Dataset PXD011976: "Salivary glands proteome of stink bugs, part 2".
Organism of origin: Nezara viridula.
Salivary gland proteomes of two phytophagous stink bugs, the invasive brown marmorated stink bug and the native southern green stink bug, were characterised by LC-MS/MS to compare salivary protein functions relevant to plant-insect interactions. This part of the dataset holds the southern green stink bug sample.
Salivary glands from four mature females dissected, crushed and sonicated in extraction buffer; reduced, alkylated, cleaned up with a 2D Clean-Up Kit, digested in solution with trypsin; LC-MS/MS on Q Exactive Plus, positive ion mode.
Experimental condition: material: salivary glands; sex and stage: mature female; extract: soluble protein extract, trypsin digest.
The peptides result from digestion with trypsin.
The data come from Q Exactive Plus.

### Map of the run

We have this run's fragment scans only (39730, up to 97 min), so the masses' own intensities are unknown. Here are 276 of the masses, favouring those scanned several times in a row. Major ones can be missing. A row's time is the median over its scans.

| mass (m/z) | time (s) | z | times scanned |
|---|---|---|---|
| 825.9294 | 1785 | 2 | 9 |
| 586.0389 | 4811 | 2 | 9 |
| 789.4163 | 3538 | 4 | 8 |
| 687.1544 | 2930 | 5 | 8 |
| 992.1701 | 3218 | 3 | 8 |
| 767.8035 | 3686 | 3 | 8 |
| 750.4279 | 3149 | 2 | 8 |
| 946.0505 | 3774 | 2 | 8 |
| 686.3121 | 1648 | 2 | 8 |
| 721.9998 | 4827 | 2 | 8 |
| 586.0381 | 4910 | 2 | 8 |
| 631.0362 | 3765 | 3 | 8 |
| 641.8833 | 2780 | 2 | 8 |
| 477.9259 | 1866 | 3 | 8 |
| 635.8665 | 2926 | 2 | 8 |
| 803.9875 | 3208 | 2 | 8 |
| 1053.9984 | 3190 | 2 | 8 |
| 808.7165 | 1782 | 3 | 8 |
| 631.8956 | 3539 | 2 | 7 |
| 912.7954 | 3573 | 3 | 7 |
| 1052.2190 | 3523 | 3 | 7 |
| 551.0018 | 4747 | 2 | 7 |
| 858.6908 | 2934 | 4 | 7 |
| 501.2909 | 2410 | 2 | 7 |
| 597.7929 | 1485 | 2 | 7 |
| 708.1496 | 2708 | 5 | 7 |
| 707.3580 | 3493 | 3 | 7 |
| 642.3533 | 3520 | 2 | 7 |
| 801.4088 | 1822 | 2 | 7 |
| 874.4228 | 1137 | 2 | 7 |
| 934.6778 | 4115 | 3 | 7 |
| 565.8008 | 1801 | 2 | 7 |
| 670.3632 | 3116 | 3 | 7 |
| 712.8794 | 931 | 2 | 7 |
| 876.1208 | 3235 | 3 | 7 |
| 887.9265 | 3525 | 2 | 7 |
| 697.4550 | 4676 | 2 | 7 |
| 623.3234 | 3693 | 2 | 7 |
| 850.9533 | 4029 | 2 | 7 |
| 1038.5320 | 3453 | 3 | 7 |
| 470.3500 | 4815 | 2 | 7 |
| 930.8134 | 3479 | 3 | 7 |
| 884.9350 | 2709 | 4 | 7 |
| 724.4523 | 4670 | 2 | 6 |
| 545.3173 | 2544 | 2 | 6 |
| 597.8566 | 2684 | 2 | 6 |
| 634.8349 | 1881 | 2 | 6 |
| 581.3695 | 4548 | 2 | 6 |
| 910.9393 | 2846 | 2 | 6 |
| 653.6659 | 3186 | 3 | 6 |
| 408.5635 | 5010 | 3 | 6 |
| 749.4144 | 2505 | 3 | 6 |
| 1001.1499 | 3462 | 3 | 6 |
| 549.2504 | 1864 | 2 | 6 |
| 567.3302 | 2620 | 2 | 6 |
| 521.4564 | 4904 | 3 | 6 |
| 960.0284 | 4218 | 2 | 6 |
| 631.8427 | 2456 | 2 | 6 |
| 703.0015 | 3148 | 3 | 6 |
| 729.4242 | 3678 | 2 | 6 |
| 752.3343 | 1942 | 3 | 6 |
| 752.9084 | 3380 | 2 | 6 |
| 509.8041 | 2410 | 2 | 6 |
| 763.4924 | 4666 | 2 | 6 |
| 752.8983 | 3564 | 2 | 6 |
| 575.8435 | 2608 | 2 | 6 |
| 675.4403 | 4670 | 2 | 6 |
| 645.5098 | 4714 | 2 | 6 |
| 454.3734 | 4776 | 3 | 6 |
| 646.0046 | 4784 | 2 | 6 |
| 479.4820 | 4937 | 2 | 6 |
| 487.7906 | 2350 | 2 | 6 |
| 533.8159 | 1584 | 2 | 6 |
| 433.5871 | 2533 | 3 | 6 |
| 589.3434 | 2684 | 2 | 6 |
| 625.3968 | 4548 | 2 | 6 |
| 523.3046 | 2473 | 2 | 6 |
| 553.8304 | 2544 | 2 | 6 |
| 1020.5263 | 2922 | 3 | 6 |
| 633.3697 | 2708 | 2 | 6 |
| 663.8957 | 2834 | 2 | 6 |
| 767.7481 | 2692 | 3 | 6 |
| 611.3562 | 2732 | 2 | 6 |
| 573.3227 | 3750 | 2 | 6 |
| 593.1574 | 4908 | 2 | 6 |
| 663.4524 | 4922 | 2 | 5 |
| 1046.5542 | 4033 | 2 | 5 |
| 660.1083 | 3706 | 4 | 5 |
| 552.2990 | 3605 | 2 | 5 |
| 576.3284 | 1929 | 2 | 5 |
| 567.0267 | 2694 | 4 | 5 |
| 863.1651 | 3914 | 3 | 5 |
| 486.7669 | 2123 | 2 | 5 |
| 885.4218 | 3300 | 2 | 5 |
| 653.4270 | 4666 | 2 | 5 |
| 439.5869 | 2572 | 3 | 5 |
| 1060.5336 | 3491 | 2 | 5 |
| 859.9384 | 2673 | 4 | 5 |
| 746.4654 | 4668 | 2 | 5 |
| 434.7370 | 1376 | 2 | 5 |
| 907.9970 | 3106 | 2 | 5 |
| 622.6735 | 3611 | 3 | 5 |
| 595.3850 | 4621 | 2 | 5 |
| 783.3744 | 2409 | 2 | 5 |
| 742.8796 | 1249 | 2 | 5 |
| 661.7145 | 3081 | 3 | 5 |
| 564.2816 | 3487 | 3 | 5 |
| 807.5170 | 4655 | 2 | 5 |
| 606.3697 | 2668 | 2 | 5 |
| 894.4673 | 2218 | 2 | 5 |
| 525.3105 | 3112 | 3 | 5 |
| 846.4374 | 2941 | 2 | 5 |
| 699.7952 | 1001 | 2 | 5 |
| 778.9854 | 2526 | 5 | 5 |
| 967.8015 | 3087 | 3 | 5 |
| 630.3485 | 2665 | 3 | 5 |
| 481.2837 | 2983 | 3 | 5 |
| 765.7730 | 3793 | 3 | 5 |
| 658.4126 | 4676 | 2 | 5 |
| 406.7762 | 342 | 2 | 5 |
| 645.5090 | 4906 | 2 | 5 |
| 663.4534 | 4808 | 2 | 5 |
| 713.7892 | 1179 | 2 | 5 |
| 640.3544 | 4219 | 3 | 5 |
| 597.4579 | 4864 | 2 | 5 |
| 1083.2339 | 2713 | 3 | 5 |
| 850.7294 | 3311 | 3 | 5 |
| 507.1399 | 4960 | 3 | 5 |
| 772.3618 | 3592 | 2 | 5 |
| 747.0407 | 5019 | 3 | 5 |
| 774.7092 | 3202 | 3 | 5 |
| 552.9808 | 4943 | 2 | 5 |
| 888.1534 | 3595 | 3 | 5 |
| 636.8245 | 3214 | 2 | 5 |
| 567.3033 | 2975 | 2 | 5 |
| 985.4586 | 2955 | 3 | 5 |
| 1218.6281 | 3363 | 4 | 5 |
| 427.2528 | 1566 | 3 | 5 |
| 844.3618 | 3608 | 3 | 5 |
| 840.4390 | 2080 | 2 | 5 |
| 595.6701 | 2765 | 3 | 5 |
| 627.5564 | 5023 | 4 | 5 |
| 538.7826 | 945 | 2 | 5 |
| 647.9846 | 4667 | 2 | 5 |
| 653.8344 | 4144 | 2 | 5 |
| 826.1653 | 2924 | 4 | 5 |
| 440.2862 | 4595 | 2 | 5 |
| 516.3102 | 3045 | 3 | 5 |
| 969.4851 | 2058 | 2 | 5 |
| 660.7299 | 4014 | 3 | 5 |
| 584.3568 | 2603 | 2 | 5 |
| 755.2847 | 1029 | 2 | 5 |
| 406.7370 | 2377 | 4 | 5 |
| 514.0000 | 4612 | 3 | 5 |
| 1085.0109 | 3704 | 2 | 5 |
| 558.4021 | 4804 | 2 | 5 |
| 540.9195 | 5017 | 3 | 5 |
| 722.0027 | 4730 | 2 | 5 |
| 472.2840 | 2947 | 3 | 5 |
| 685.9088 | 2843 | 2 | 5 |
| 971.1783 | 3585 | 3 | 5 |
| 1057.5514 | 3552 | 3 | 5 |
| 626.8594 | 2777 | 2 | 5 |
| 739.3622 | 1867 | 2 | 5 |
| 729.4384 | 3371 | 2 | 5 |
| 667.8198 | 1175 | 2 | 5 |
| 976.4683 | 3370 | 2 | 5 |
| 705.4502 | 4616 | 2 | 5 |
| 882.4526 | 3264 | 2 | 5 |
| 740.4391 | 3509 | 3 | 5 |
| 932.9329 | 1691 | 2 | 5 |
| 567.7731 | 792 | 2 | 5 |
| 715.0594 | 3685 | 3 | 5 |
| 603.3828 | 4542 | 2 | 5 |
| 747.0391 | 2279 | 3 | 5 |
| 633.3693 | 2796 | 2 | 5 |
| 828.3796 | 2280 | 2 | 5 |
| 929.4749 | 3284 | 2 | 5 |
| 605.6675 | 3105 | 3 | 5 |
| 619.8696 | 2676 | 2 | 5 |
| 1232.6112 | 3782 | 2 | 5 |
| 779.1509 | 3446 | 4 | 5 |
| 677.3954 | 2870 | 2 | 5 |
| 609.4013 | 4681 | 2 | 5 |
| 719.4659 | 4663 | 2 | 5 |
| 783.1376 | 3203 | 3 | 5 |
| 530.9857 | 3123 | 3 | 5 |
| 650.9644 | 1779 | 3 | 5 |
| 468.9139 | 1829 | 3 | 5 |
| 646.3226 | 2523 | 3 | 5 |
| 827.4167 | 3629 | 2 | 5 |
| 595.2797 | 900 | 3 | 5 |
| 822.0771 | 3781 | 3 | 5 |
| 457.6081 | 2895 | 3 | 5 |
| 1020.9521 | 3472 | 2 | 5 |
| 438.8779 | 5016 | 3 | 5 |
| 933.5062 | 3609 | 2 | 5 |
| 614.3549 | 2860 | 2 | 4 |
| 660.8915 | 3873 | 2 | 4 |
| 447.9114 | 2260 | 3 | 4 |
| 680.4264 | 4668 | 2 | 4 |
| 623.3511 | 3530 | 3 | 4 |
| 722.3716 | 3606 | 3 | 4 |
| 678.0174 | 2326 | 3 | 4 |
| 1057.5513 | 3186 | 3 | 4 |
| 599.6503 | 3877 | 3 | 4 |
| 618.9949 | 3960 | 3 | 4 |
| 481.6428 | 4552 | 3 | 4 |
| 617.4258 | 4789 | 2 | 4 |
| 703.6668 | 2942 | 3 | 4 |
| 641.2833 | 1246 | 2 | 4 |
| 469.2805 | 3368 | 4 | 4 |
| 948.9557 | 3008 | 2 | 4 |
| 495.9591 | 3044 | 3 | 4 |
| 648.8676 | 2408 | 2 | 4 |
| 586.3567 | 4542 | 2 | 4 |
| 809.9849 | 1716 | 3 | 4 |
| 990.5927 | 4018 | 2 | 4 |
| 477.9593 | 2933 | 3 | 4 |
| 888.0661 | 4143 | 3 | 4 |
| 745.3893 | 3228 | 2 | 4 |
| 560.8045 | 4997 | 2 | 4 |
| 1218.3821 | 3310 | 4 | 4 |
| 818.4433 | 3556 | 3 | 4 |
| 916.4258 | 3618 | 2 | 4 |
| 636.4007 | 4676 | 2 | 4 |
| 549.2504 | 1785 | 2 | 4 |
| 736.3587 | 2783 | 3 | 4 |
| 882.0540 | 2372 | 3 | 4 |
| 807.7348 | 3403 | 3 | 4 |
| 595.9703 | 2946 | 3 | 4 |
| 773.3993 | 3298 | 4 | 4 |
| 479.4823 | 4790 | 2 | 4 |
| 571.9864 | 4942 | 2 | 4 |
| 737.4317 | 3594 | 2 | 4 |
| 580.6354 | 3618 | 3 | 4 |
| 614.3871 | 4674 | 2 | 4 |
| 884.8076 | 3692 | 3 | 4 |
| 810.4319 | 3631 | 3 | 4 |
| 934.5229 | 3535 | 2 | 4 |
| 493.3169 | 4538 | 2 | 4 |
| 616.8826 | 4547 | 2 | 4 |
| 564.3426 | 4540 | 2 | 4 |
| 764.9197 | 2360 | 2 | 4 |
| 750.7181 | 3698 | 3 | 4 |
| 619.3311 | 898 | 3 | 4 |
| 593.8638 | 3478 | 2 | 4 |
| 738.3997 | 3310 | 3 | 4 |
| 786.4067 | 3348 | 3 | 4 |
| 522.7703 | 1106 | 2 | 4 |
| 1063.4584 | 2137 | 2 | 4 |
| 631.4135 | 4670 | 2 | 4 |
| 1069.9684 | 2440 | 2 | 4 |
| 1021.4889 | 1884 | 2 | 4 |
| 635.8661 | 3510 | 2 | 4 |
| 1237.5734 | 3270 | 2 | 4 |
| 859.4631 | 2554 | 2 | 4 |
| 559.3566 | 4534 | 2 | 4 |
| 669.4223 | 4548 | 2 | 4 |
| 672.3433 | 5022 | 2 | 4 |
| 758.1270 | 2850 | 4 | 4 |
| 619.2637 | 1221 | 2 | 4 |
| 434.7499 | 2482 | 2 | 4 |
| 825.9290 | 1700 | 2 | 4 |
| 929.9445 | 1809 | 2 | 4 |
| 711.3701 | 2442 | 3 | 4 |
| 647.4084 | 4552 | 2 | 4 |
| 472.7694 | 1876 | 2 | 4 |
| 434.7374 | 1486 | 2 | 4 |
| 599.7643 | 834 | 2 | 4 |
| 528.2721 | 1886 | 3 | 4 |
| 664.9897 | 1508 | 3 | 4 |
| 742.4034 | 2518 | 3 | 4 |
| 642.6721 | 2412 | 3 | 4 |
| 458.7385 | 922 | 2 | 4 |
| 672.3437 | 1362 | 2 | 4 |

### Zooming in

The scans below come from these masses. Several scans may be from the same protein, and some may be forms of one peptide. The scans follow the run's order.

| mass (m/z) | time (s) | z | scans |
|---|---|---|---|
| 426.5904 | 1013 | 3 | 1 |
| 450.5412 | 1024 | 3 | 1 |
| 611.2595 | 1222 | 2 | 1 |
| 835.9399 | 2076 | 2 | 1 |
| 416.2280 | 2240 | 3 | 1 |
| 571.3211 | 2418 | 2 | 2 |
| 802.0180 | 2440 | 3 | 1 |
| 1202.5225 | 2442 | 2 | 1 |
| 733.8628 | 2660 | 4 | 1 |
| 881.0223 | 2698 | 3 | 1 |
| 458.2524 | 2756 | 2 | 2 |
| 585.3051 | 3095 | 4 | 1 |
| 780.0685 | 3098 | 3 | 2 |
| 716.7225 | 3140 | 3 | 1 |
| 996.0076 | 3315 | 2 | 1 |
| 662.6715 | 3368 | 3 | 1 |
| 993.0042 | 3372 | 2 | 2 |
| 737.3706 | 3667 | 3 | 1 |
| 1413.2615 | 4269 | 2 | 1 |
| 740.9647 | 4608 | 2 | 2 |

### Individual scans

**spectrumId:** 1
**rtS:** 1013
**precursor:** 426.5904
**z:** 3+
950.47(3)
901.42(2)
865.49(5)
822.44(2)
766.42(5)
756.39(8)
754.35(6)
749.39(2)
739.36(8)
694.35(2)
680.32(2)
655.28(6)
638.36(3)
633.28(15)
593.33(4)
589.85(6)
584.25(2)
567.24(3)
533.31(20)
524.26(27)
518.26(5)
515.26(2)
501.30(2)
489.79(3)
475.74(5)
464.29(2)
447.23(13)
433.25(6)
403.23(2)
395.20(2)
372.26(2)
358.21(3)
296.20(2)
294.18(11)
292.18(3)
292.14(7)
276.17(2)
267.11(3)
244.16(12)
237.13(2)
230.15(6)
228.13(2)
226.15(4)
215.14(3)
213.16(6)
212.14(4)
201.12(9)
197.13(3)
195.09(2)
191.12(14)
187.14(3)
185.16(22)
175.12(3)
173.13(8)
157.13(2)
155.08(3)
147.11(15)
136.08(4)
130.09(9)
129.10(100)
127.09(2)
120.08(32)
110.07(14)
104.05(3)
Suggested sequence: VLSLVQHEKPK [99%]
Protein: Enoyl reductase (ER) domain-containing protein (NEZAVI_LOCUS1131, A0A9P0E2R0)
Ions assigned:
y1-H2O	129.10
a2	185.16
y9 2+	533.31
y1	147.11
imm(H)	110.07
y2	244.16
y1-NH3	130.09
y10 2+	589.85
y7 2+	433.25
b2	213.16
y6	766.42
y7	865.49
y2-H2O	226.15
y8 2+	489.79
y5	638.36
y4	501.30
y6-NH3	749.39
y3	372.26
internal-HEK	395.20
Probably co-isolated: TKPGHYEAVFK (3+, m/z 426.23): b2 230.15, y2 294.18, y4 464.29, y5 593.33, y6 756.39, y8 950.47

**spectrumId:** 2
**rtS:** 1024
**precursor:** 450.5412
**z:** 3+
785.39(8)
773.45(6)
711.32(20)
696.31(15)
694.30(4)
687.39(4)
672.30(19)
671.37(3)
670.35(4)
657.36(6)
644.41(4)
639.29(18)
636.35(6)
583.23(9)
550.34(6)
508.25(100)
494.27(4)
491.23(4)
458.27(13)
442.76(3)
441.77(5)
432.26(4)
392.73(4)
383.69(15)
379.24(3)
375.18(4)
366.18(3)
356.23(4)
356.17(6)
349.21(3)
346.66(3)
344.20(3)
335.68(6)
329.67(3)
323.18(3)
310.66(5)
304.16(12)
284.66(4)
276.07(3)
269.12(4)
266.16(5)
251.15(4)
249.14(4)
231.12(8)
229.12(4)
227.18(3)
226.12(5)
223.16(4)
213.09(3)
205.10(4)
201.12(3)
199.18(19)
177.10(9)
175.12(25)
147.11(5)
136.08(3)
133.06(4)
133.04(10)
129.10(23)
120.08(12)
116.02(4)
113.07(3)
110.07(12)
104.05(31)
Suggested sequence: KHIDC(+57.02)GMGFER [99%]
Protein: Alanine--tRNA ligase (NEZAVI_LOCUS494, A0A9P0DY89)
Ions assigned:
y4	508.25
imm(M)	104.05
y1	175.12
b6	711.32
y5	639.29
y6	696.31
imm(H)	110.07
y2	304.16
imm(F)	120.08
imm(C(cam))	133.04
internal-GF-CO	177.10
b6 2+	356.17
b2	266.16
y3 2+	226.12
y4-NH3	491.23
b6-NH3	694.30
internal-ID	229.12
b4	494.27
internal-HI-CO	223.16
b2-NH3	249.14
internal-GF	205.10
internal-HI	251.15
internal-DC(+57.02)	276.07
b3	379.24
internal-HID	366.18
internal-ID-CO	201.12

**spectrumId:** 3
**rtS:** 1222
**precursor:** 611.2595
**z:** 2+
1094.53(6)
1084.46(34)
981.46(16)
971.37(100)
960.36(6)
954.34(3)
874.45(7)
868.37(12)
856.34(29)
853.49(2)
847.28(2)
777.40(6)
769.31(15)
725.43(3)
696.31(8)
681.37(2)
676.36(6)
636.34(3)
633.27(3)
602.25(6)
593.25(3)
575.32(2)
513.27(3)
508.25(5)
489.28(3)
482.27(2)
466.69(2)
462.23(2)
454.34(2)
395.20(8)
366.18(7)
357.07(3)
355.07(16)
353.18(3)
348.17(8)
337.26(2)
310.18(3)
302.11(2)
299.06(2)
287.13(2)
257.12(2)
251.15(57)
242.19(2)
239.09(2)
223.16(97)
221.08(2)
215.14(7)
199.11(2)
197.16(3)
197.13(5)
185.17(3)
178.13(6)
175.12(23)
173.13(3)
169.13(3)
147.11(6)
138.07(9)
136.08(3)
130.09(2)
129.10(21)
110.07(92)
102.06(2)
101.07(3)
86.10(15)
Against scan 2, this peptide measures about 128.10 Da lighter. Recurring here: that scan's y1, y4 and y6. Shifted by that mass: scan 2's b3 to 251.15 (b2 here), b4 to 366.18 (b3 here).
Suggested sequence: HIDC(+57.02)GMGFER [99%]
Protein: Alanine--tRNA ligase (NEZAVI_LOCUS494, A0A9P0DY89)
Ions assigned:
y8	971.37
a2	223.16
imm(H)	110.07
b2	251.15
y9	1084.46
y7	856.34
y1	175.12
imm(L/I)	86.10
b3-H2O	348.17
y6	696.31
b3	366.18
parent-H2O 2+	602.25
y4	508.25
y8-NH3	954.34
y2-NH3	287.13
imm(E)	102.06

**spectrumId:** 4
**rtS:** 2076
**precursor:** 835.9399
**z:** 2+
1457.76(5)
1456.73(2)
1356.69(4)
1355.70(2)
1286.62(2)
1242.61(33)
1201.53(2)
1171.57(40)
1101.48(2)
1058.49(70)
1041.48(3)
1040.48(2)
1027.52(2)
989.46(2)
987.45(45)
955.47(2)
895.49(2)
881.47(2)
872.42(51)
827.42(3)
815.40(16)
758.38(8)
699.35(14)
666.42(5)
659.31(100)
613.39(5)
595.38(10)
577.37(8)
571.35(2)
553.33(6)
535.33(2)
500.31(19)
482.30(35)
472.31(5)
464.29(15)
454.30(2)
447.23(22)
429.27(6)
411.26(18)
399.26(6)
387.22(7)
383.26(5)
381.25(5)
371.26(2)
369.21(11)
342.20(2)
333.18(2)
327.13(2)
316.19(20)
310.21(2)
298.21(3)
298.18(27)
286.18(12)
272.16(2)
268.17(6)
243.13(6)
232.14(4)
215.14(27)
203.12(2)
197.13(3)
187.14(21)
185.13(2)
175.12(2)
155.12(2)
Suggested sequence: TLTIAIADGGVPDNTGR [99%]
Protein: Alanine--tRNA ligase (NEZAVI_LOCUS494, A0A9P0DY89)
Ions assigned:
y6	659.31
y11	1058.49
y9	872.42
y10	987.45
y12	1171.57
b5-H2O	482.30
y13	1242.61
b3-H2O	298.18
b2	215.14
y4	447.23
a2	187.14
b3	316.19
b5	500.31
b4-H2O	411.26
y8	815.40
internal-TIA	286.18
b6-H2O	595.38
y7	758.38
internal-LTIA	399.26
internal-TIA-H2O	268.17
b4	429.27
a5	472.31
b7-H2O	666.42
b6	613.39
y2	232.14
b2-H2O	197.13
parent-NH3 2+	827.42
y11-H2O iso1	1041.48
y14	1355.70
y1	175.12
internal-IA	185.13
b10-H2O	895.49
y11-H2O	1040.48
y15	1456.73
internal-PDN	327.13

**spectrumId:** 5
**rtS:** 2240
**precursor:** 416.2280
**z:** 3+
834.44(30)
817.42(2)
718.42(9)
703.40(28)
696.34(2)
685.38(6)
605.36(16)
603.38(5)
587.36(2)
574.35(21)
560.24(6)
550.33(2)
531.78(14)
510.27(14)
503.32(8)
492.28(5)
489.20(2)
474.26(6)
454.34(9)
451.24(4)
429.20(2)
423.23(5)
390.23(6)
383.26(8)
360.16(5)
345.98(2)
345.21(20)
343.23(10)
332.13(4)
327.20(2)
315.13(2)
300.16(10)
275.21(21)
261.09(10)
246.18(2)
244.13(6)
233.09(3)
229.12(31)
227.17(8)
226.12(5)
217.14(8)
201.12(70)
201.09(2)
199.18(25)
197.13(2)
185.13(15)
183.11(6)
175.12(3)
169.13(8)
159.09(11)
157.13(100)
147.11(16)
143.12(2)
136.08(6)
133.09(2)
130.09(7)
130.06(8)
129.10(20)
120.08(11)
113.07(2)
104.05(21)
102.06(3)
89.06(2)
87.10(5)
Suggested sequence: AIDLMEALDKK [99%]
Protein: Enoyl reductase (ER) domain-containing protein (NEZAVI_LOCUS1131, A0A9P0E2R0)
Ions assigned:
a2	157.13
internal-ID-CO	201.12
internal-ID	229.12
y7	834.44
y6	703.40
y2	275.21
imm(M)	104.05
y5	574.35
y1-H2O	129.10
y1	147.11
b2	185.13
y9 2+	531.78
b3	300.16
internal-ME	261.09
y4	503.32
y1-NH3	130.09
y8 2+	474.26
y3	390.23
y6-H2O	685.38
internal-DK	244.13
internal-DLM	360.16
internal-MEA	332.13
internal-ME-CO	233.09
imm(E)	102.06
internal-EALD	429.20
internal-DLME	489.20
internal-EA	201.09
y7-NH3	817.42

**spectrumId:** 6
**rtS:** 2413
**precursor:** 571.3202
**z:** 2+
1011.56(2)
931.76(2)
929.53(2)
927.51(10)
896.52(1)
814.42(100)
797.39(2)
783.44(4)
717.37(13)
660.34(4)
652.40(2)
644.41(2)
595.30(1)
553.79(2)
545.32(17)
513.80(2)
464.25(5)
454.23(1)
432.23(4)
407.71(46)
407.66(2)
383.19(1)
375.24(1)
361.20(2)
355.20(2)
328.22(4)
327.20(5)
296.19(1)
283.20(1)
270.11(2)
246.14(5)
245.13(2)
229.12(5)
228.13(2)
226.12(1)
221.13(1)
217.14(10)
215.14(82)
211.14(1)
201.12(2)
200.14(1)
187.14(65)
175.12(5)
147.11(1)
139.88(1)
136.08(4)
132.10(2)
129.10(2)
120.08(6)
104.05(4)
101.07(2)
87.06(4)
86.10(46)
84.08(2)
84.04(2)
Suggested sequence: TIIPGDIAWR [99%]
Protein: Alanine--tRNA ligase (NEZAVI_LOCUS494, A0A9P0DY89)
Ions assigned:
y7	814.42
b2	215.14
a2	187.14
imm(L/I)	86.10
y7 2+	407.71
y4	545.32
y6	717.37
y8	927.51
y8 2+	464.25
y1	175.12
internal-DI	229.12
b3	328.22
y3	432.23
y5	660.34
internal-PGD	270.11
y7-NH3	797.39
internal-DI-CO	201.12
y2	361.20
internal-IP	211.14
internal-IPGD	383.19
internal-PGDIA	454.23

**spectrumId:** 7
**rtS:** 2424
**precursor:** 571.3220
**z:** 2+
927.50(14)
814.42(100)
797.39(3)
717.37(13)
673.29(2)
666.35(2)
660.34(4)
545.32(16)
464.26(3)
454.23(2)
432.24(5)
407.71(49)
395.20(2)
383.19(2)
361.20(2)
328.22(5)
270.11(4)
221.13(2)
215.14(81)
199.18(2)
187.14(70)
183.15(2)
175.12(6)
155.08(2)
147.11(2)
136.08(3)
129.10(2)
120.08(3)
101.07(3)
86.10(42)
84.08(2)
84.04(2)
The same precursor as scan 6 and at about the same time. The peaks in common include that scan's y3, y4, y5, y6, y7, y7 2+, y8 and y8 2+.
Suggested sequence: TIIPGDIAWR [99%]
Protein: Alanine--tRNA ligase (NEZAVI_LOCUS494, A0A9P0DY89)
Ions assigned:
y7	814.42
b2	215.14
a2	187.14
y7 2+	407.71
imm(L/I)	86.10
y4	545.32
y8	927.50
y6	717.37
y1	175.12
b3	328.22
y3	432.24
y5	660.34
internal-PGD	270.11
y8 2+	464.26
y7-NH3	797.39
internal-PG	155.08
internal-IPGD	383.19
y2	361.20

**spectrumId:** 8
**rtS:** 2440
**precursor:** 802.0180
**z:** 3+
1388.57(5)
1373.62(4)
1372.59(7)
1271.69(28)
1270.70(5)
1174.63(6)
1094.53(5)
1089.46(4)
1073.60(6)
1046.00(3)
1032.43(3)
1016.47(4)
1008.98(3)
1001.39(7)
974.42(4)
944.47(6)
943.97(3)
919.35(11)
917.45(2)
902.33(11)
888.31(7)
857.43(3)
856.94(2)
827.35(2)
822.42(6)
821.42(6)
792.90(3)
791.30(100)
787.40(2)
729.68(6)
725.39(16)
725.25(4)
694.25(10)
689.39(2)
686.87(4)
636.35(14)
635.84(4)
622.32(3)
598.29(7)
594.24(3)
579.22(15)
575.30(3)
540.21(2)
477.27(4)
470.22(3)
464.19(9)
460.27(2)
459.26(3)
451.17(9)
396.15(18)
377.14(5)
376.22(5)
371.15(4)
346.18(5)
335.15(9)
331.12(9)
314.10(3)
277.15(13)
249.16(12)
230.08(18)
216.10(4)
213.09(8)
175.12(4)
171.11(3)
Suggested sequence: LYVTYFGGDPDSGLQPDDEC(+57.02)R [99%]
Protein: Alanine--tRNA ligase (NEZAVI_LOCUS494, A0A9P0DY89)
Ions assigned:
y6	791.30
y6 2+	396.15
internal-GGD	230.08
y4	579.22
b2	277.15
a2	249.16
y7	919.35
y7-NH3	902.33
y5	694.25
y7-H2O 2+	451.17
y3	464.19
y2	335.15
internal-DP	213.09
internal-PDSGLQ	598.29
b13	1372.59
b3	376.22
y12	1388.57
internal-FGGD	377.14
y9	1089.46
b4	477.27
b9	1016.47
y1	175.12
internal-PDSGL	470.22
b4-H2O	459.26
internal-GL	171.11
y8	1032.43
b5-H2O	622.32
b6	787.40

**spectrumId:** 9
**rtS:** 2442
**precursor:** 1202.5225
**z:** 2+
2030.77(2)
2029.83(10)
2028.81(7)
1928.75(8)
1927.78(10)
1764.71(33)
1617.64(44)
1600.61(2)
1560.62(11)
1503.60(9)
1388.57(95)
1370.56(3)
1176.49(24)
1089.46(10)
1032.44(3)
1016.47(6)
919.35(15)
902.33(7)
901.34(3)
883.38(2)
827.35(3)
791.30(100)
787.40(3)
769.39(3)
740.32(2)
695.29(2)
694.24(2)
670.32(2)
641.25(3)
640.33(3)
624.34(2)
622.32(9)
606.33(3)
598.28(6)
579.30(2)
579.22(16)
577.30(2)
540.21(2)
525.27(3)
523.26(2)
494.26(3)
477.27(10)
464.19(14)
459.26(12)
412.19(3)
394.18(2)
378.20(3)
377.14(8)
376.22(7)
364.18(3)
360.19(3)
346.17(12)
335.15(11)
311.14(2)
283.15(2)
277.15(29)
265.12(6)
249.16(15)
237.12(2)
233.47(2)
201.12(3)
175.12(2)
The same neutral mass as scan 8, at another charge and at about the same time. Recurring here: scan 8's y3, y4, y5, y6, y7, y8, y9 and y12.
Suggested sequence: LYVTYFGGDPDSGLQPDDEC(+57.02)R [99%]
Protein: Alanine--tRNA ligase (NEZAVI_LOCUS494, A0A9P0DY89)
Ions assigned:
y6	791.30
y12	1388.57
y15	1617.64
y16	1764.71
b2	277.15
y10	1176.49
y4	579.22
a2	249.16
y7	919.35
y3	464.19
b4-H2O	459.26
internal-YVT-H2O	346.17
y14	1560.62
y2	335.15
y9	1089.46
b4	477.27
y17	1927.78
y18 iso1	2029.83
y13	1503.60
b5-H2O	622.32
internal-FGGD	377.14
b3	376.22
y7-NH3	902.33
y18	2028.81
b9	1016.47
internal-TY	265.12
internal-PDSGLQ	598.28
internal-YVT	364.18
y8	1032.44
b6	787.40
b5	640.33
internal-VT	201.12
b6-H2O	769.39
y7-H2O	901.34
internal-TYF	412.19
y12-H2O	1370.56
y5	694.24
y15-NH3	1600.61
internal-TY-CO	237.12
y1	175.12
internal-YF	311.14
internal-TYF-H2O	394.18

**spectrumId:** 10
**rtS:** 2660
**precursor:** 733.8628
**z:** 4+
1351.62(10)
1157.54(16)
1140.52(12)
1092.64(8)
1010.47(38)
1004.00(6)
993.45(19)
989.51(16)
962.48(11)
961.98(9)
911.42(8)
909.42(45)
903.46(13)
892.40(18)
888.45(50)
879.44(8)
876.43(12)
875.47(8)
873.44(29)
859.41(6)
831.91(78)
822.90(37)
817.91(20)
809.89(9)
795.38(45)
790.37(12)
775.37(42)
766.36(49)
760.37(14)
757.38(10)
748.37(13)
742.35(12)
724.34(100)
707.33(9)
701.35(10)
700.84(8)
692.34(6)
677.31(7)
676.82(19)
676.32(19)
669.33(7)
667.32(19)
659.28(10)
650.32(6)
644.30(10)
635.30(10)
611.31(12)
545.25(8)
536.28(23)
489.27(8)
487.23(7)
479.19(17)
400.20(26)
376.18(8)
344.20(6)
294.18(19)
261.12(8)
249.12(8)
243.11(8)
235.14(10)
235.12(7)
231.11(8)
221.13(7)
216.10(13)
Suggested sequence: YVHSSSVIPHEDPTLLFTNAGMNQFK [99%]
Protein: Alanine--tRNA ligase (NEZAVI_LOCUS494, A0A9P0DY89)
Ions assigned:
y6	724.34
b15 2+	831.91
b16 2+	888.45
b14-H2O 2+	766.36
y8	909.42
y7	795.38
b14 2+	775.37
y9	1010.47
b15-H2O 2+	822.90
b8	873.44
b3	400.20
y4	536.28
y9-NH3	993.45
y5	667.32
b12 2+ iso1	676.82
b12 2+	676.32
y2	294.18
y8-NH3	892.40
internal-PHED	479.19
y10	1157.54
b7	760.37
internal-TN	216.10
y10-NH3	1140.52
b7-H2O	742.35
b17 2+ iso1	962.48
a2	235.14
b12	1351.62
b17 2+	961.98
internal-FT	249.12
internal-FT-H2O	231.11
internal-NQ	243.11
b16-H2O 2+	879.44
b4	487.23
internal-PH	235.12
internal-FT-CO	221.13
Probably co-isolated: DGTGFLQC(+57.02)VLNDK (2+, m/z 733.85): y3 376.18, y4 489.27, y6 748.37, y7 876.43, y8 989.51

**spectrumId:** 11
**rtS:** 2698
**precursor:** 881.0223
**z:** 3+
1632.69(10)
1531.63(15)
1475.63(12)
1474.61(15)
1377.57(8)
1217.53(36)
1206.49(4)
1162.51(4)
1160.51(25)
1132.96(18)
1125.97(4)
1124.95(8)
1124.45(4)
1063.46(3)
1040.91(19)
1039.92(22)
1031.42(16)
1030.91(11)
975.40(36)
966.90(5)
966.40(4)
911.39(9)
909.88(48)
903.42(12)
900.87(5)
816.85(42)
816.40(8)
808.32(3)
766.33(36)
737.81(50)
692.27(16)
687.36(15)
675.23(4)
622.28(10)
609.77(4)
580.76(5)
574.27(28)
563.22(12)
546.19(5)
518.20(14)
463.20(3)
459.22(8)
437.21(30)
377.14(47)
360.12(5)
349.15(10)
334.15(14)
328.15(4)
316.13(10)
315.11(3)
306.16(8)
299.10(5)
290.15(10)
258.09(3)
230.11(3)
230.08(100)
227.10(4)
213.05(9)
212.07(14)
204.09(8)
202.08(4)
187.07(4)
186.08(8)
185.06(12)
Suggested sequence: DNFWEMGETGPC(+57.02)GPC(+57.02)SELHFDR [99%]
Protein: Alanine--tRNA ligase (NEZAVI_LOCUS494, A0A9P0DY89)
Ions assigned:
b2	230.08
y12 2+	737.81
y16 2+	909.88
b3	377.14
y14 2+	816.85
y17 2+	975.40
y13 2+	766.33
y10	1217.53
y3	437.21
y4	574.27
y9	1160.51
y18 2+	1039.92
y19 2+	1132.96
b5	692.27
y18-NH3 2+	1031.42
y12	1474.61
y5	687.36
y13	1531.63
b2-H2O	212.07
internal-FW	334.15
b4	563.22
y7	903.42
y18-H2O 2+	1030.91
y14	1632.69
a3	349.15
internal-WE	316.13
y2	290.15
b2-NH3	213.05
y11	1377.57
y19-NH3 2+ iso1	1124.95
y6	816.40
internal-FW-CO	306.16
y17-NH3 2+	966.90
b4-NH3	546.19
y9 2+	580.76
y16-H2O 2+	900.87
b3-NH3	360.12
a2	202.08
y19-NH3 2+	1124.45
b5-NH3	675.23
internal-GE	187.07
y20 2+	1206.49
y17-H2O 2+	966.40
y14-NH3 2+	808.32
y8	1063.46
internal-GPC(+57.02)	315.11
internal-PC(+57.02)	258.09
internal-FWE	463.20

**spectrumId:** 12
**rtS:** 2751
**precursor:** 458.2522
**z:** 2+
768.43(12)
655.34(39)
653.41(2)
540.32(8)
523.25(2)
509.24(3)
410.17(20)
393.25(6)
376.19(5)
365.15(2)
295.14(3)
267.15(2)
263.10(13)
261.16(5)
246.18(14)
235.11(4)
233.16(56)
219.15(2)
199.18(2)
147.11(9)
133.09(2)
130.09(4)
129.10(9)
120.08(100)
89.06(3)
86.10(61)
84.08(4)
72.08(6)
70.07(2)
Suggested sequence: FIDFFVK [99%]
Protein: Alanine--tRNA ligase (NEZAVI_LOCUS494, A0A9P0DY89)
Ions assigned:
imm(F)	120.08
imm(L/I)	86.10
a2	233.16
y5	655.34
internal-DFF	410.17
y2	246.18
internal-DF	263.10
y6	768.43
y1-H2O	129.10
y1	147.11
y4	540.32
y3	393.25
imm(V)	72.08
b2	261.16
b3	376.19
imm(K-NH3)	84.08
internal-DF-CO	235.11
y1-NH3	130.09
internal-FF	295.14
b4	523.25
internal-FF-CO	267.15

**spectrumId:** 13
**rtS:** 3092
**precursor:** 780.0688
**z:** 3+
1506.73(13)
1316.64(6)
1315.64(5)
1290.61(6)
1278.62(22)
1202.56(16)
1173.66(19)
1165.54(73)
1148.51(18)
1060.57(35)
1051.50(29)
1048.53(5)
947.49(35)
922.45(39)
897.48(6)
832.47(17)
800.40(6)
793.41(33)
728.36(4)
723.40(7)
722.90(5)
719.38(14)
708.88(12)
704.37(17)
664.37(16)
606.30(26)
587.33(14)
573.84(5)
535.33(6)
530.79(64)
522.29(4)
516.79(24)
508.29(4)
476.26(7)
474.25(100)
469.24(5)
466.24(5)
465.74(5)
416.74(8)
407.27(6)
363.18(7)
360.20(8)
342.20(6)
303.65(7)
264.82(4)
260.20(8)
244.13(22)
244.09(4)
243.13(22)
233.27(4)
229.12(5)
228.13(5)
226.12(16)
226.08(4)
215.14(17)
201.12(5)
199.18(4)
Suggested sequence: KDPQHIIDIINEEEEQFLK [99%]
Protein: Alanine--tRNA ligase (NEZAVI_LOCUS494, A0A9P0DY89)
Ions assigned:
b8 2+	474.25
y9	1165.54
b9 2+	530.79
y7	922.45
b8	947.49
b9	1060.57
y6	793.41
y8	1051.50
b5	606.30
y10	1278.62
b2	244.13
b10	1173.66
y9-NH3	1148.51
internal-PQHIID	704.37
b7	832.47
b2-H2O	226.12
y5	664.37
b10 2+	587.33
b6	719.38
y12	1506.73
b12 2+	708.88
b6 2+	360.20
b7 2+	416.74
y2	260.20
b5 2+	303.65
internal-PQHI	476.26
internal-PQH	363.18
y3	407.27
y4	535.33
internal-IID	342.20
internal-ID-CO	201.12
b4	469.24
b8-NH3 2+ iso1	466.24
internal-ID	229.12
b8-NH3 2+	465.74
internal-IN	228.13
internal-NE	244.09
internal-NE-H2O	226.08
b9-NH3 2+	522.29

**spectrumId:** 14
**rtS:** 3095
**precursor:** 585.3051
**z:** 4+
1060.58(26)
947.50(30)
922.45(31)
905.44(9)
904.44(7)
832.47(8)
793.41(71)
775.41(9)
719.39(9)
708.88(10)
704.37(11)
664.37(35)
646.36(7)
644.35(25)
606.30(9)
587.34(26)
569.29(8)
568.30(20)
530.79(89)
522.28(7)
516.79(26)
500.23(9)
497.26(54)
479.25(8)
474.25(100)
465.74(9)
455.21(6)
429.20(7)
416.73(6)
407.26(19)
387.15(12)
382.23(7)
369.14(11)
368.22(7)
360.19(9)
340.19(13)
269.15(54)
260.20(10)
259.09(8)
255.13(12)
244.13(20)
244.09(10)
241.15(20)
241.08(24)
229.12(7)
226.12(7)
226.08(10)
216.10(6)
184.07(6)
The same neutral mass as scan 13, in a different charge state and at about the same time. The peaks in common include that scan's b9 2+, b10 2+, b12 2+, y2, y3, y5, y6 and y7.
Suggested sequence: KDPQHIIDIINEEEEQFLK [99%]
Protein: Alanine--tRNA ligase (NEZAVI_LOCUS494, A0A9P0DY89)
Ions assigned:
b8 2+	474.25
b9 2+	530.79
y6	793.41
y5	664.37
y7	922.45
b8	947.50
b10 2+	587.34
b9	1060.58
b11 2+	644.35
internal-EE-H2O	241.08
b2	244.13
y3	407.26
internal-EEQ	387.15
internal-PQHIID	704.37
y2	260.20
b12 2+	708.88
internal-NE-H2O	226.08
internal-NE	244.09
b5	606.30
b6 2+	360.19
y6-H2O	775.41
b6	719.39
b8-NH3 2+	465.74
b7	832.47
internal-EE	259.09
b9-NH3 2+	522.28
y7-H2O	904.44
internal-ID	229.12
b2-H2O	226.12
y5-H2O	646.36
b7 2+	416.73
internal-NE-CO	216.10

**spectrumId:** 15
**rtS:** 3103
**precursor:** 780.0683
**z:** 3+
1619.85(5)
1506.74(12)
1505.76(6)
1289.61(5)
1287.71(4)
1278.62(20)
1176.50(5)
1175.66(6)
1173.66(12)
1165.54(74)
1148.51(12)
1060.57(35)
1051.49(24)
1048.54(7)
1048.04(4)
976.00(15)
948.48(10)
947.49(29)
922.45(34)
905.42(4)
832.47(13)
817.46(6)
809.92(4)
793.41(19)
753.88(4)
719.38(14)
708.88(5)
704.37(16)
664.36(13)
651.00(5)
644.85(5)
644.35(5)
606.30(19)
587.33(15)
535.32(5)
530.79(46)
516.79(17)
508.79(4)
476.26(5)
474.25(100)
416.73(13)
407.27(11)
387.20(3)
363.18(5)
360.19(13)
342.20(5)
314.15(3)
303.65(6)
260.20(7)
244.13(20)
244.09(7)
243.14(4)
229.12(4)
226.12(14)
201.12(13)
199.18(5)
The same precursor as scan 13 and at about the same time. Recurring here: scan 13's y4, y5, y6, y7, y8, y9, y10 and y12.
Suggested sequence: KDPQHIIDIINEEEEQFLK [99%]
Protein: Alanine--tRNA ligase (NEZAVI_LOCUS494, A0A9P0DY89)
Ions assigned:
b8 2+	474.25
y9	1165.54
b9 2+	530.79
b9	1060.57
y7	922.45
b8	947.49
y8	1051.49
b2	244.13
y10	1278.62
y6	793.41
b5	606.30
internal-PQHIID	704.37
b10 2+	587.33
b6	719.38
b2-H2O	226.12
internal-ID-CO	201.12
b7 2+	416.73
b7	832.47
y5	664.36
b6 2+	360.19
y12	1506.74
y9-NH3	1148.51
b10	1173.66
y3	407.27
y17 2+ iso1	1048.54
internal-NE	244.09
y2	260.20
b5 2+	303.65
y4	535.32
internal-PQH	363.18
internal-IID	342.20
internal-PQHI	476.26
b11 2+ iso1	644.85
b12 2+	708.88
b11 2+	644.35
b11	1287.71
y12 2+	753.88
y17 2+	1048.04
y7-NH3	905.42
internal-ID	229.12

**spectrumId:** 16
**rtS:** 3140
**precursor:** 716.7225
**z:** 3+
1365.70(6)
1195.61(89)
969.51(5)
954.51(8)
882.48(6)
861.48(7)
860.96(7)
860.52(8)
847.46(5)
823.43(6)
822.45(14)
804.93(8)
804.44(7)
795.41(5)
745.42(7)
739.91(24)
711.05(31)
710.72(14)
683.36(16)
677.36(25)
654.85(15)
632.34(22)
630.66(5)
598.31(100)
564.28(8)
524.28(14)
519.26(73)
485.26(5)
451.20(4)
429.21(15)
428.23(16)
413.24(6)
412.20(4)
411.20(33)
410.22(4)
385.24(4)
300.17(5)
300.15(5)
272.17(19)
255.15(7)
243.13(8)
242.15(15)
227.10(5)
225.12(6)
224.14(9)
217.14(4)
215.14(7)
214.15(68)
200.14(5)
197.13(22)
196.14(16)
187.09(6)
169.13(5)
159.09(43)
Suggested sequence: QIWLELGIPESHIIPGSMK [99%]
Protein: Alanine--tRNA ligase (NEZAVI_LOCUS494, A0A9P0DY89)
Ions assigned:
y11 2+	598.31
y11	1195.61
y5	519.26
a2	214.15
imm(W)	159.09
b3-NH3	411.20
parent-NH3 3+	711.05
internal-PESHII	677.36
y14 2+	739.91
y6	632.34
internal-IW-CO	272.17
y13 2+	683.36
b3	428.23
b2	242.15
internal-WLE	429.21
y12 2+	654.85
b4-NH3	524.28
parent-H2O 3+	710.72
b7-H2O	822.45
b2-H2O	224.14
internal-LE	243.13
internal-PESHI	564.28
y7	745.42
y16 2+	860.96
internal-LE-CO	215.14
y8	882.48
b2-NH3	225.12
internal-LELG	413.24
b7-NH3	823.43
y15-H2O 2+	795.41
y9	969.51
y9 2+	485.26
internal-PE	227.10
internal-ELG	300.15
internal-IW	300.17
b3-H2O	410.22
internal-PESH	451.20

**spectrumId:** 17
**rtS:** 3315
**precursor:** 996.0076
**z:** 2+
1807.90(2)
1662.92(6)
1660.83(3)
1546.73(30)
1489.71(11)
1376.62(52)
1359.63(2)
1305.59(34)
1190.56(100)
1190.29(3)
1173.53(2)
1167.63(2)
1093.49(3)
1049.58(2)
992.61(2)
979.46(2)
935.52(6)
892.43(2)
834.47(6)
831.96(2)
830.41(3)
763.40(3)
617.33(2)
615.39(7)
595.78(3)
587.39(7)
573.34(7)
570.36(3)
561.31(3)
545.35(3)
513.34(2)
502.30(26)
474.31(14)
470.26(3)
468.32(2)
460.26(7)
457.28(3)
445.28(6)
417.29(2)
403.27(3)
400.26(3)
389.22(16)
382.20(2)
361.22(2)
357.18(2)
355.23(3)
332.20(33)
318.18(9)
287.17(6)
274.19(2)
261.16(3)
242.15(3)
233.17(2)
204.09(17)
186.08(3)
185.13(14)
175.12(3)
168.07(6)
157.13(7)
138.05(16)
Suggested sequence: AIFLGIADPNSEMATWVR [99%]
Protein: Alanine--tRNA ligase (NEZAVI_LOCUS494, A0A9P0DY89)
Ions assigned:
y10	1190.56
y12	1376.62
y11	1305.59
b3	332.20
y14	1546.73
b5	502.30
b2	185.13
a5	474.31
y13	1489.71
internal-FLG	318.18
y3	460.26
b6	615.39
a6	587.39
a2	157.13
b4	445.28
internal-IF	261.16
y1	175.12
y4	561.31
internal-GIA	242.15
y10 2+	595.78
internal-LGIA	355.23
y9	1093.49
y6	763.40
y15 2+	830.41
y8	979.46
y10-NH3	1173.53
internal-GIAD	357.18
y7	892.43
internal-IF-CO	233.17
y2	274.19
a4	417.29

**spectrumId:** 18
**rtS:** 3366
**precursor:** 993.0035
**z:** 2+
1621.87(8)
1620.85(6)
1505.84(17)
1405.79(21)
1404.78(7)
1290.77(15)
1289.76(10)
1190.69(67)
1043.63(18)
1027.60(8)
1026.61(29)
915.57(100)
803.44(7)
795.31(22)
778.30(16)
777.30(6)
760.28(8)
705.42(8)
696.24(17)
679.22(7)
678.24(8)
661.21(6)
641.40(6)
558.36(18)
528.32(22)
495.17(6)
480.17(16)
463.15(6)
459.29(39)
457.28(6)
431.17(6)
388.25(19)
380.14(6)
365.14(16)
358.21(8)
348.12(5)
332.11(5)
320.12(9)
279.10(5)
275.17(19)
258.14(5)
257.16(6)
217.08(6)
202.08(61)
Suggested sequence: SNYDTDVFQPLFVAIQK [99%]
Protein: Alanine--tRNA ligase (NEZAVI_LOCUS494, A0A9P0DY89)
Ions assigned:
y8	915.57
y10	1190.69
b2	202.08
y4	459.29
y9-NH3	1026.61
b7	795.31
internal-PLFVA	528.32
y2	275.17
y3	388.25
y5	558.36
y9	1043.63
b6	696.24
y13	1505.84
b4	480.17
b3	365.14
y11 iso1	1290.77
y11	1289.76
y6	705.42
b6-H2O	678.24
internal-PLF	358.21
y12	1404.78
b6-NH3	679.22
internal-PLFVAI	641.40
internal-DT	217.08
internal-PLFV	457.28
b4-NH3	463.15
internal-YDTD	495.17
y14	1620.85
internal-DTDV	431.17
internal-YDT	380.14
y2-H2O	257.16
b7-H2O	777.30
y2-NH3	258.14
internal-DTD	332.11
b3-NH3	348.12
internal-YD	279.10

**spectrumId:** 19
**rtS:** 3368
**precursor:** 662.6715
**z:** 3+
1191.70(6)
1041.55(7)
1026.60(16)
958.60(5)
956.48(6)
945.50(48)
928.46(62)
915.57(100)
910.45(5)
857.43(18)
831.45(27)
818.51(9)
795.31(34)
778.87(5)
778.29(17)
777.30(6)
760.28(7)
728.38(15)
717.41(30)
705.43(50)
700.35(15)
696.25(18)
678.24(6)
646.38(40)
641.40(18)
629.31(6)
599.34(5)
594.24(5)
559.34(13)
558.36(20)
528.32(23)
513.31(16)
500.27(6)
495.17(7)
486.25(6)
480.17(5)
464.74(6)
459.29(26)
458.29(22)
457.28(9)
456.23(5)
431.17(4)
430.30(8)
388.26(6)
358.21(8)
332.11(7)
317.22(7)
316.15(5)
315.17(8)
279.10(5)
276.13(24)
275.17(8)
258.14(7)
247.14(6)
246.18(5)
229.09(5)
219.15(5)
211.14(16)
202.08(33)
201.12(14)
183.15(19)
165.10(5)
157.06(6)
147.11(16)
Suggested sequence: SNYDTDVFQPLFVAIQK at M+1 [99%]
Protein: Alanine--tRNA ligase (NEZAVI_LOCUS494, A0A9P0DY89)
Ions assigned:
y8	915.57
y6	705.43
b7	795.31
b2	202.08
y4	459.29
internal-FQ	276.13
internal-PLFVA	528.32
y8 2+	458.29
y5	558.36
internal-PL-CO	183.15
b6	696.25
internal-PLFVAI	641.40
b7-NH3	778.29
y9-NH3	1026.60
internal-PL	211.14
y1	147.11
internal-PLFV	457.28
y7	818.51
y2	275.17
internal-PLF	358.21
internal-DTD	332.11
internal-YDTD	495.17
y2-NH3	258.14
b7-H2O	777.30
internal-VF	247.14
y3	388.26
b6-H2O	678.24
b4	480.17
internal-TDV	316.15
internal-YD	279.10
internal-VF-CO	219.15
internal-DTDV	431.17

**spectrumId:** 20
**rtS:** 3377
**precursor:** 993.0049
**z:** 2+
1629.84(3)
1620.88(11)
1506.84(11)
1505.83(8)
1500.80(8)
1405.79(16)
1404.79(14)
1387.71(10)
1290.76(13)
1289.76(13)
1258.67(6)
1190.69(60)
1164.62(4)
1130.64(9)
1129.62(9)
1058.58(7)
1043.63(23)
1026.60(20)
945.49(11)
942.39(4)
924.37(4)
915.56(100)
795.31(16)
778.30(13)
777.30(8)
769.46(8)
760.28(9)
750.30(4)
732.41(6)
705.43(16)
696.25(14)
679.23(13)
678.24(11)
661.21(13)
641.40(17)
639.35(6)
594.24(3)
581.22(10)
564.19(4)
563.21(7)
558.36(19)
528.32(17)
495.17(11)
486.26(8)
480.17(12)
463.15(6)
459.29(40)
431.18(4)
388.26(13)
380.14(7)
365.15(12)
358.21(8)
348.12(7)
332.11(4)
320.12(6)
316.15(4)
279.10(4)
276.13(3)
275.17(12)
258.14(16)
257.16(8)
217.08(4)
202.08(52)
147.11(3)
Same precursor as scan 18 and at about the same time. The peaks in common include scan 18's y5, y6, y8, y9, y10, y11, y12 and y13.
Suggested sequence: SNYDTDVFQPLFVAIQK [99%]
Protein: Alanine--tRNA ligase (NEZAVI_LOCUS494, A0A9P0DY89)
Ions assigned:
y8	915.56
y10	1190.69
b2	202.08
y4	459.29
y9	1043.63
y9-NH3	1026.60
y5	558.36
internal-PLFVA	528.32
internal-PLFVAI	641.40
b7	795.31
y6	705.43
y2-NH3	258.14
y12 iso1	1405.79
b6	696.25
y12	1404.79
y11 iso1	1290.76
y11	1289.76
b6-NH3	679.23
y3	388.26
y2	275.17
b3	365.15
b4	480.17
b6-H2O	678.24
internal-YDTD	495.17
y13 iso1	1506.84
b5	581.22
internal-PLF	358.21
y2-H2O	257.16
b7-H2O	777.30
y13	1505.83
b5-H2O	563.21
internal-YDT	380.14
b3-NH3	348.12
b4-NH3	463.15
internal-YD	279.10
internal-DTD	332.11
b8-H2O	924.37
b8	942.39
internal-DT	217.08
internal-DTDV	431.18
internal-TDV	316.15
b5-NH3	564.19
y1	147.11
internal-FQ	276.13

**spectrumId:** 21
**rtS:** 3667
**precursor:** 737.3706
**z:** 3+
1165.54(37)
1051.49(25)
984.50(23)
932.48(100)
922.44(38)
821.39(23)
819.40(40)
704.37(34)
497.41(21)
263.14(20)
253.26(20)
Against scan 15, the neutral mass is about 128.09 Da lighter. The peaks in common include scan 15's y7, y8 and y9. Moved by the same mass: that scan's b7 to 704.37 (b6 here), b8 to 819.40 (b7 here), b9 to 932.48 (b8 here).
Suggested sequence: DPQHIIDIINEEEEQFLK [90%]
Protein: Alanine--tRNA ligase (NEZAVI_LOCUS494, A0A9P0DY89)
Ions assigned:
b8	932.48
b7	819.40
y7	922.44
y9	1165.54
b6	704.37
y8	1051.49

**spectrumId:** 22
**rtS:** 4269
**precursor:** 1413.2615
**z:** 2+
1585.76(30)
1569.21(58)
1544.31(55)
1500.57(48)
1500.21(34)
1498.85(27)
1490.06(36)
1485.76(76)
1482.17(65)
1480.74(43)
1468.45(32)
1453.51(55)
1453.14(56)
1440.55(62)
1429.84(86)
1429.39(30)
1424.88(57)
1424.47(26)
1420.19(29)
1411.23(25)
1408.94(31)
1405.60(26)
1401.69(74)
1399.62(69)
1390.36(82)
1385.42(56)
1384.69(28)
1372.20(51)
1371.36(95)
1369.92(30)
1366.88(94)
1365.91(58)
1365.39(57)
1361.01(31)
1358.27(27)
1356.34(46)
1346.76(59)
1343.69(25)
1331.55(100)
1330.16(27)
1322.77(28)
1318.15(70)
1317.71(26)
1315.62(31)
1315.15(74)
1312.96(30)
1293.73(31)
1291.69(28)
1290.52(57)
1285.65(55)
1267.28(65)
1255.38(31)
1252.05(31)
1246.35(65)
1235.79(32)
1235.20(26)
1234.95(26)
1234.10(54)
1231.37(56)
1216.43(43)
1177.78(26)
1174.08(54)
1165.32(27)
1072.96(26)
Suggested sequence: unidentified

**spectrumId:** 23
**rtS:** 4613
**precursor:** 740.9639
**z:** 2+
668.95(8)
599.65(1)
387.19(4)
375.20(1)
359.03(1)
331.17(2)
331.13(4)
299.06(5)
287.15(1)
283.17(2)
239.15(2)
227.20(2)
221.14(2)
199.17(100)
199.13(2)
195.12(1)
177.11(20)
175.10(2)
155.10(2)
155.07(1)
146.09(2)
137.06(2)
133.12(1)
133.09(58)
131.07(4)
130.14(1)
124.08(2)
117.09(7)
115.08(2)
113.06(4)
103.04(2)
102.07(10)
Suggested sequence: not identified

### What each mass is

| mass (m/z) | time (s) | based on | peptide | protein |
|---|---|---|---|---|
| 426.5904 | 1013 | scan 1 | VLSLVQHEKPK | Enoyl reductase (ER) domain-containing protein (A0A9P0E2R0) |
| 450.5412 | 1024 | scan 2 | KHIDC(+57.02)GMGFER | Alanine--tRNA ligase (A0A9P0DY89) |
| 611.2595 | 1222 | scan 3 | HIDC(+57.02)GMGFER | Alanine--tRNA ligase (A0A9P0DY89) |
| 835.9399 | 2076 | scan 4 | TLTIAIADGGVPDNTGR | Alanine--tRNA ligase (A0A9P0DY89) |
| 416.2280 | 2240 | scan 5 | AIDLMEALDKK | Enoyl reductase (ER) domain-containing protein (A0A9P0E2R0) |
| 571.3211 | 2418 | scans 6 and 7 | TIIPGDIAWR | Alanine--tRNA ligase (A0A9P0DY89) |
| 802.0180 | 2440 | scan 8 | LYVTYFGGDPDSGLQPDDEC(+57.02)R | Alanine--tRNA ligase (A0A9P0DY89) |
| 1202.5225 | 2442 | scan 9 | LYVTYFGGDPDSGLQPDDEC(+57.02)R | Alanine--tRNA ligase (A0A9P0DY89) |
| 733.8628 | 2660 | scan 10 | YVHSSSVIPHEDPTLLFTNAGMNQFK | Alanine--tRNA ligase (A0A9P0DY89) |
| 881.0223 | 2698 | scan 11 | DNFWEMGETGPC(+57.02)GPC(+57.02)SELHFDR | Alanine--tRNA ligase (A0A9P0DY89) |
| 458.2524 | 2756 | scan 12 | FIDFFVK | Alanine--tRNA ligase (A0A9P0DY89) |
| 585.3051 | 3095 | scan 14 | KDPQHIIDIINEEEEQFLK | Alanine--tRNA ligase (A0A9P0DY89) |
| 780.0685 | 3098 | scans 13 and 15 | KDPQHIIDIINEEEEQFLK | Alanine--tRNA ligase (A0A9P0DY89) |
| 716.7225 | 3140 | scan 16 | QIWLELGIPESHIIPGSMK | Alanine--tRNA ligase (A0A9P0DY89) |
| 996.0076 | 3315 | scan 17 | AIFLGIADPNSEMATWVR | Alanine--tRNA ligase (A0A9P0DY89) |
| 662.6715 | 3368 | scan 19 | SNYDTDVFQPLFVAIQK at M+1 | Alanine--tRNA ligase (A0A9P0DY89) |
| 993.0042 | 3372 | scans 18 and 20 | SNYDTDVFQPLFVAIQK | Alanine--tRNA ligase (A0A9P0DY89) |
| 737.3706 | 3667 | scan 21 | DPQHIIDIINEEEEQFLK | Alanine--tRNA ligase (A0A9P0DY89) |
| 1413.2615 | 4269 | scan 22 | unassigned | - |
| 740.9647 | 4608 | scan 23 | unassigned | - |

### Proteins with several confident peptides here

- Scans 1 and 5: 2 peptides of Enoyl reductase (ER) domain-containing protein (NEZAVI_LOCUS1131, A0A9P0E2R0). These scans cover residues 12-22 and 297-307 of its 348 residues.
- Scans 2, 3, 4, 6, 7, 8, 9, 10, 11, 12, 13, 14, 15, 16, 17, 18, 19, 20 and 21: 13 peptides of Alanine--tRNA ligase (NEZAVI_LOCUS494, A0A9P0DY89). These scans cover residues 10-16, 22-65, 130-191, 233-243, 253-269, 301-317, 363-381 and 401-410 of its 1141 residues.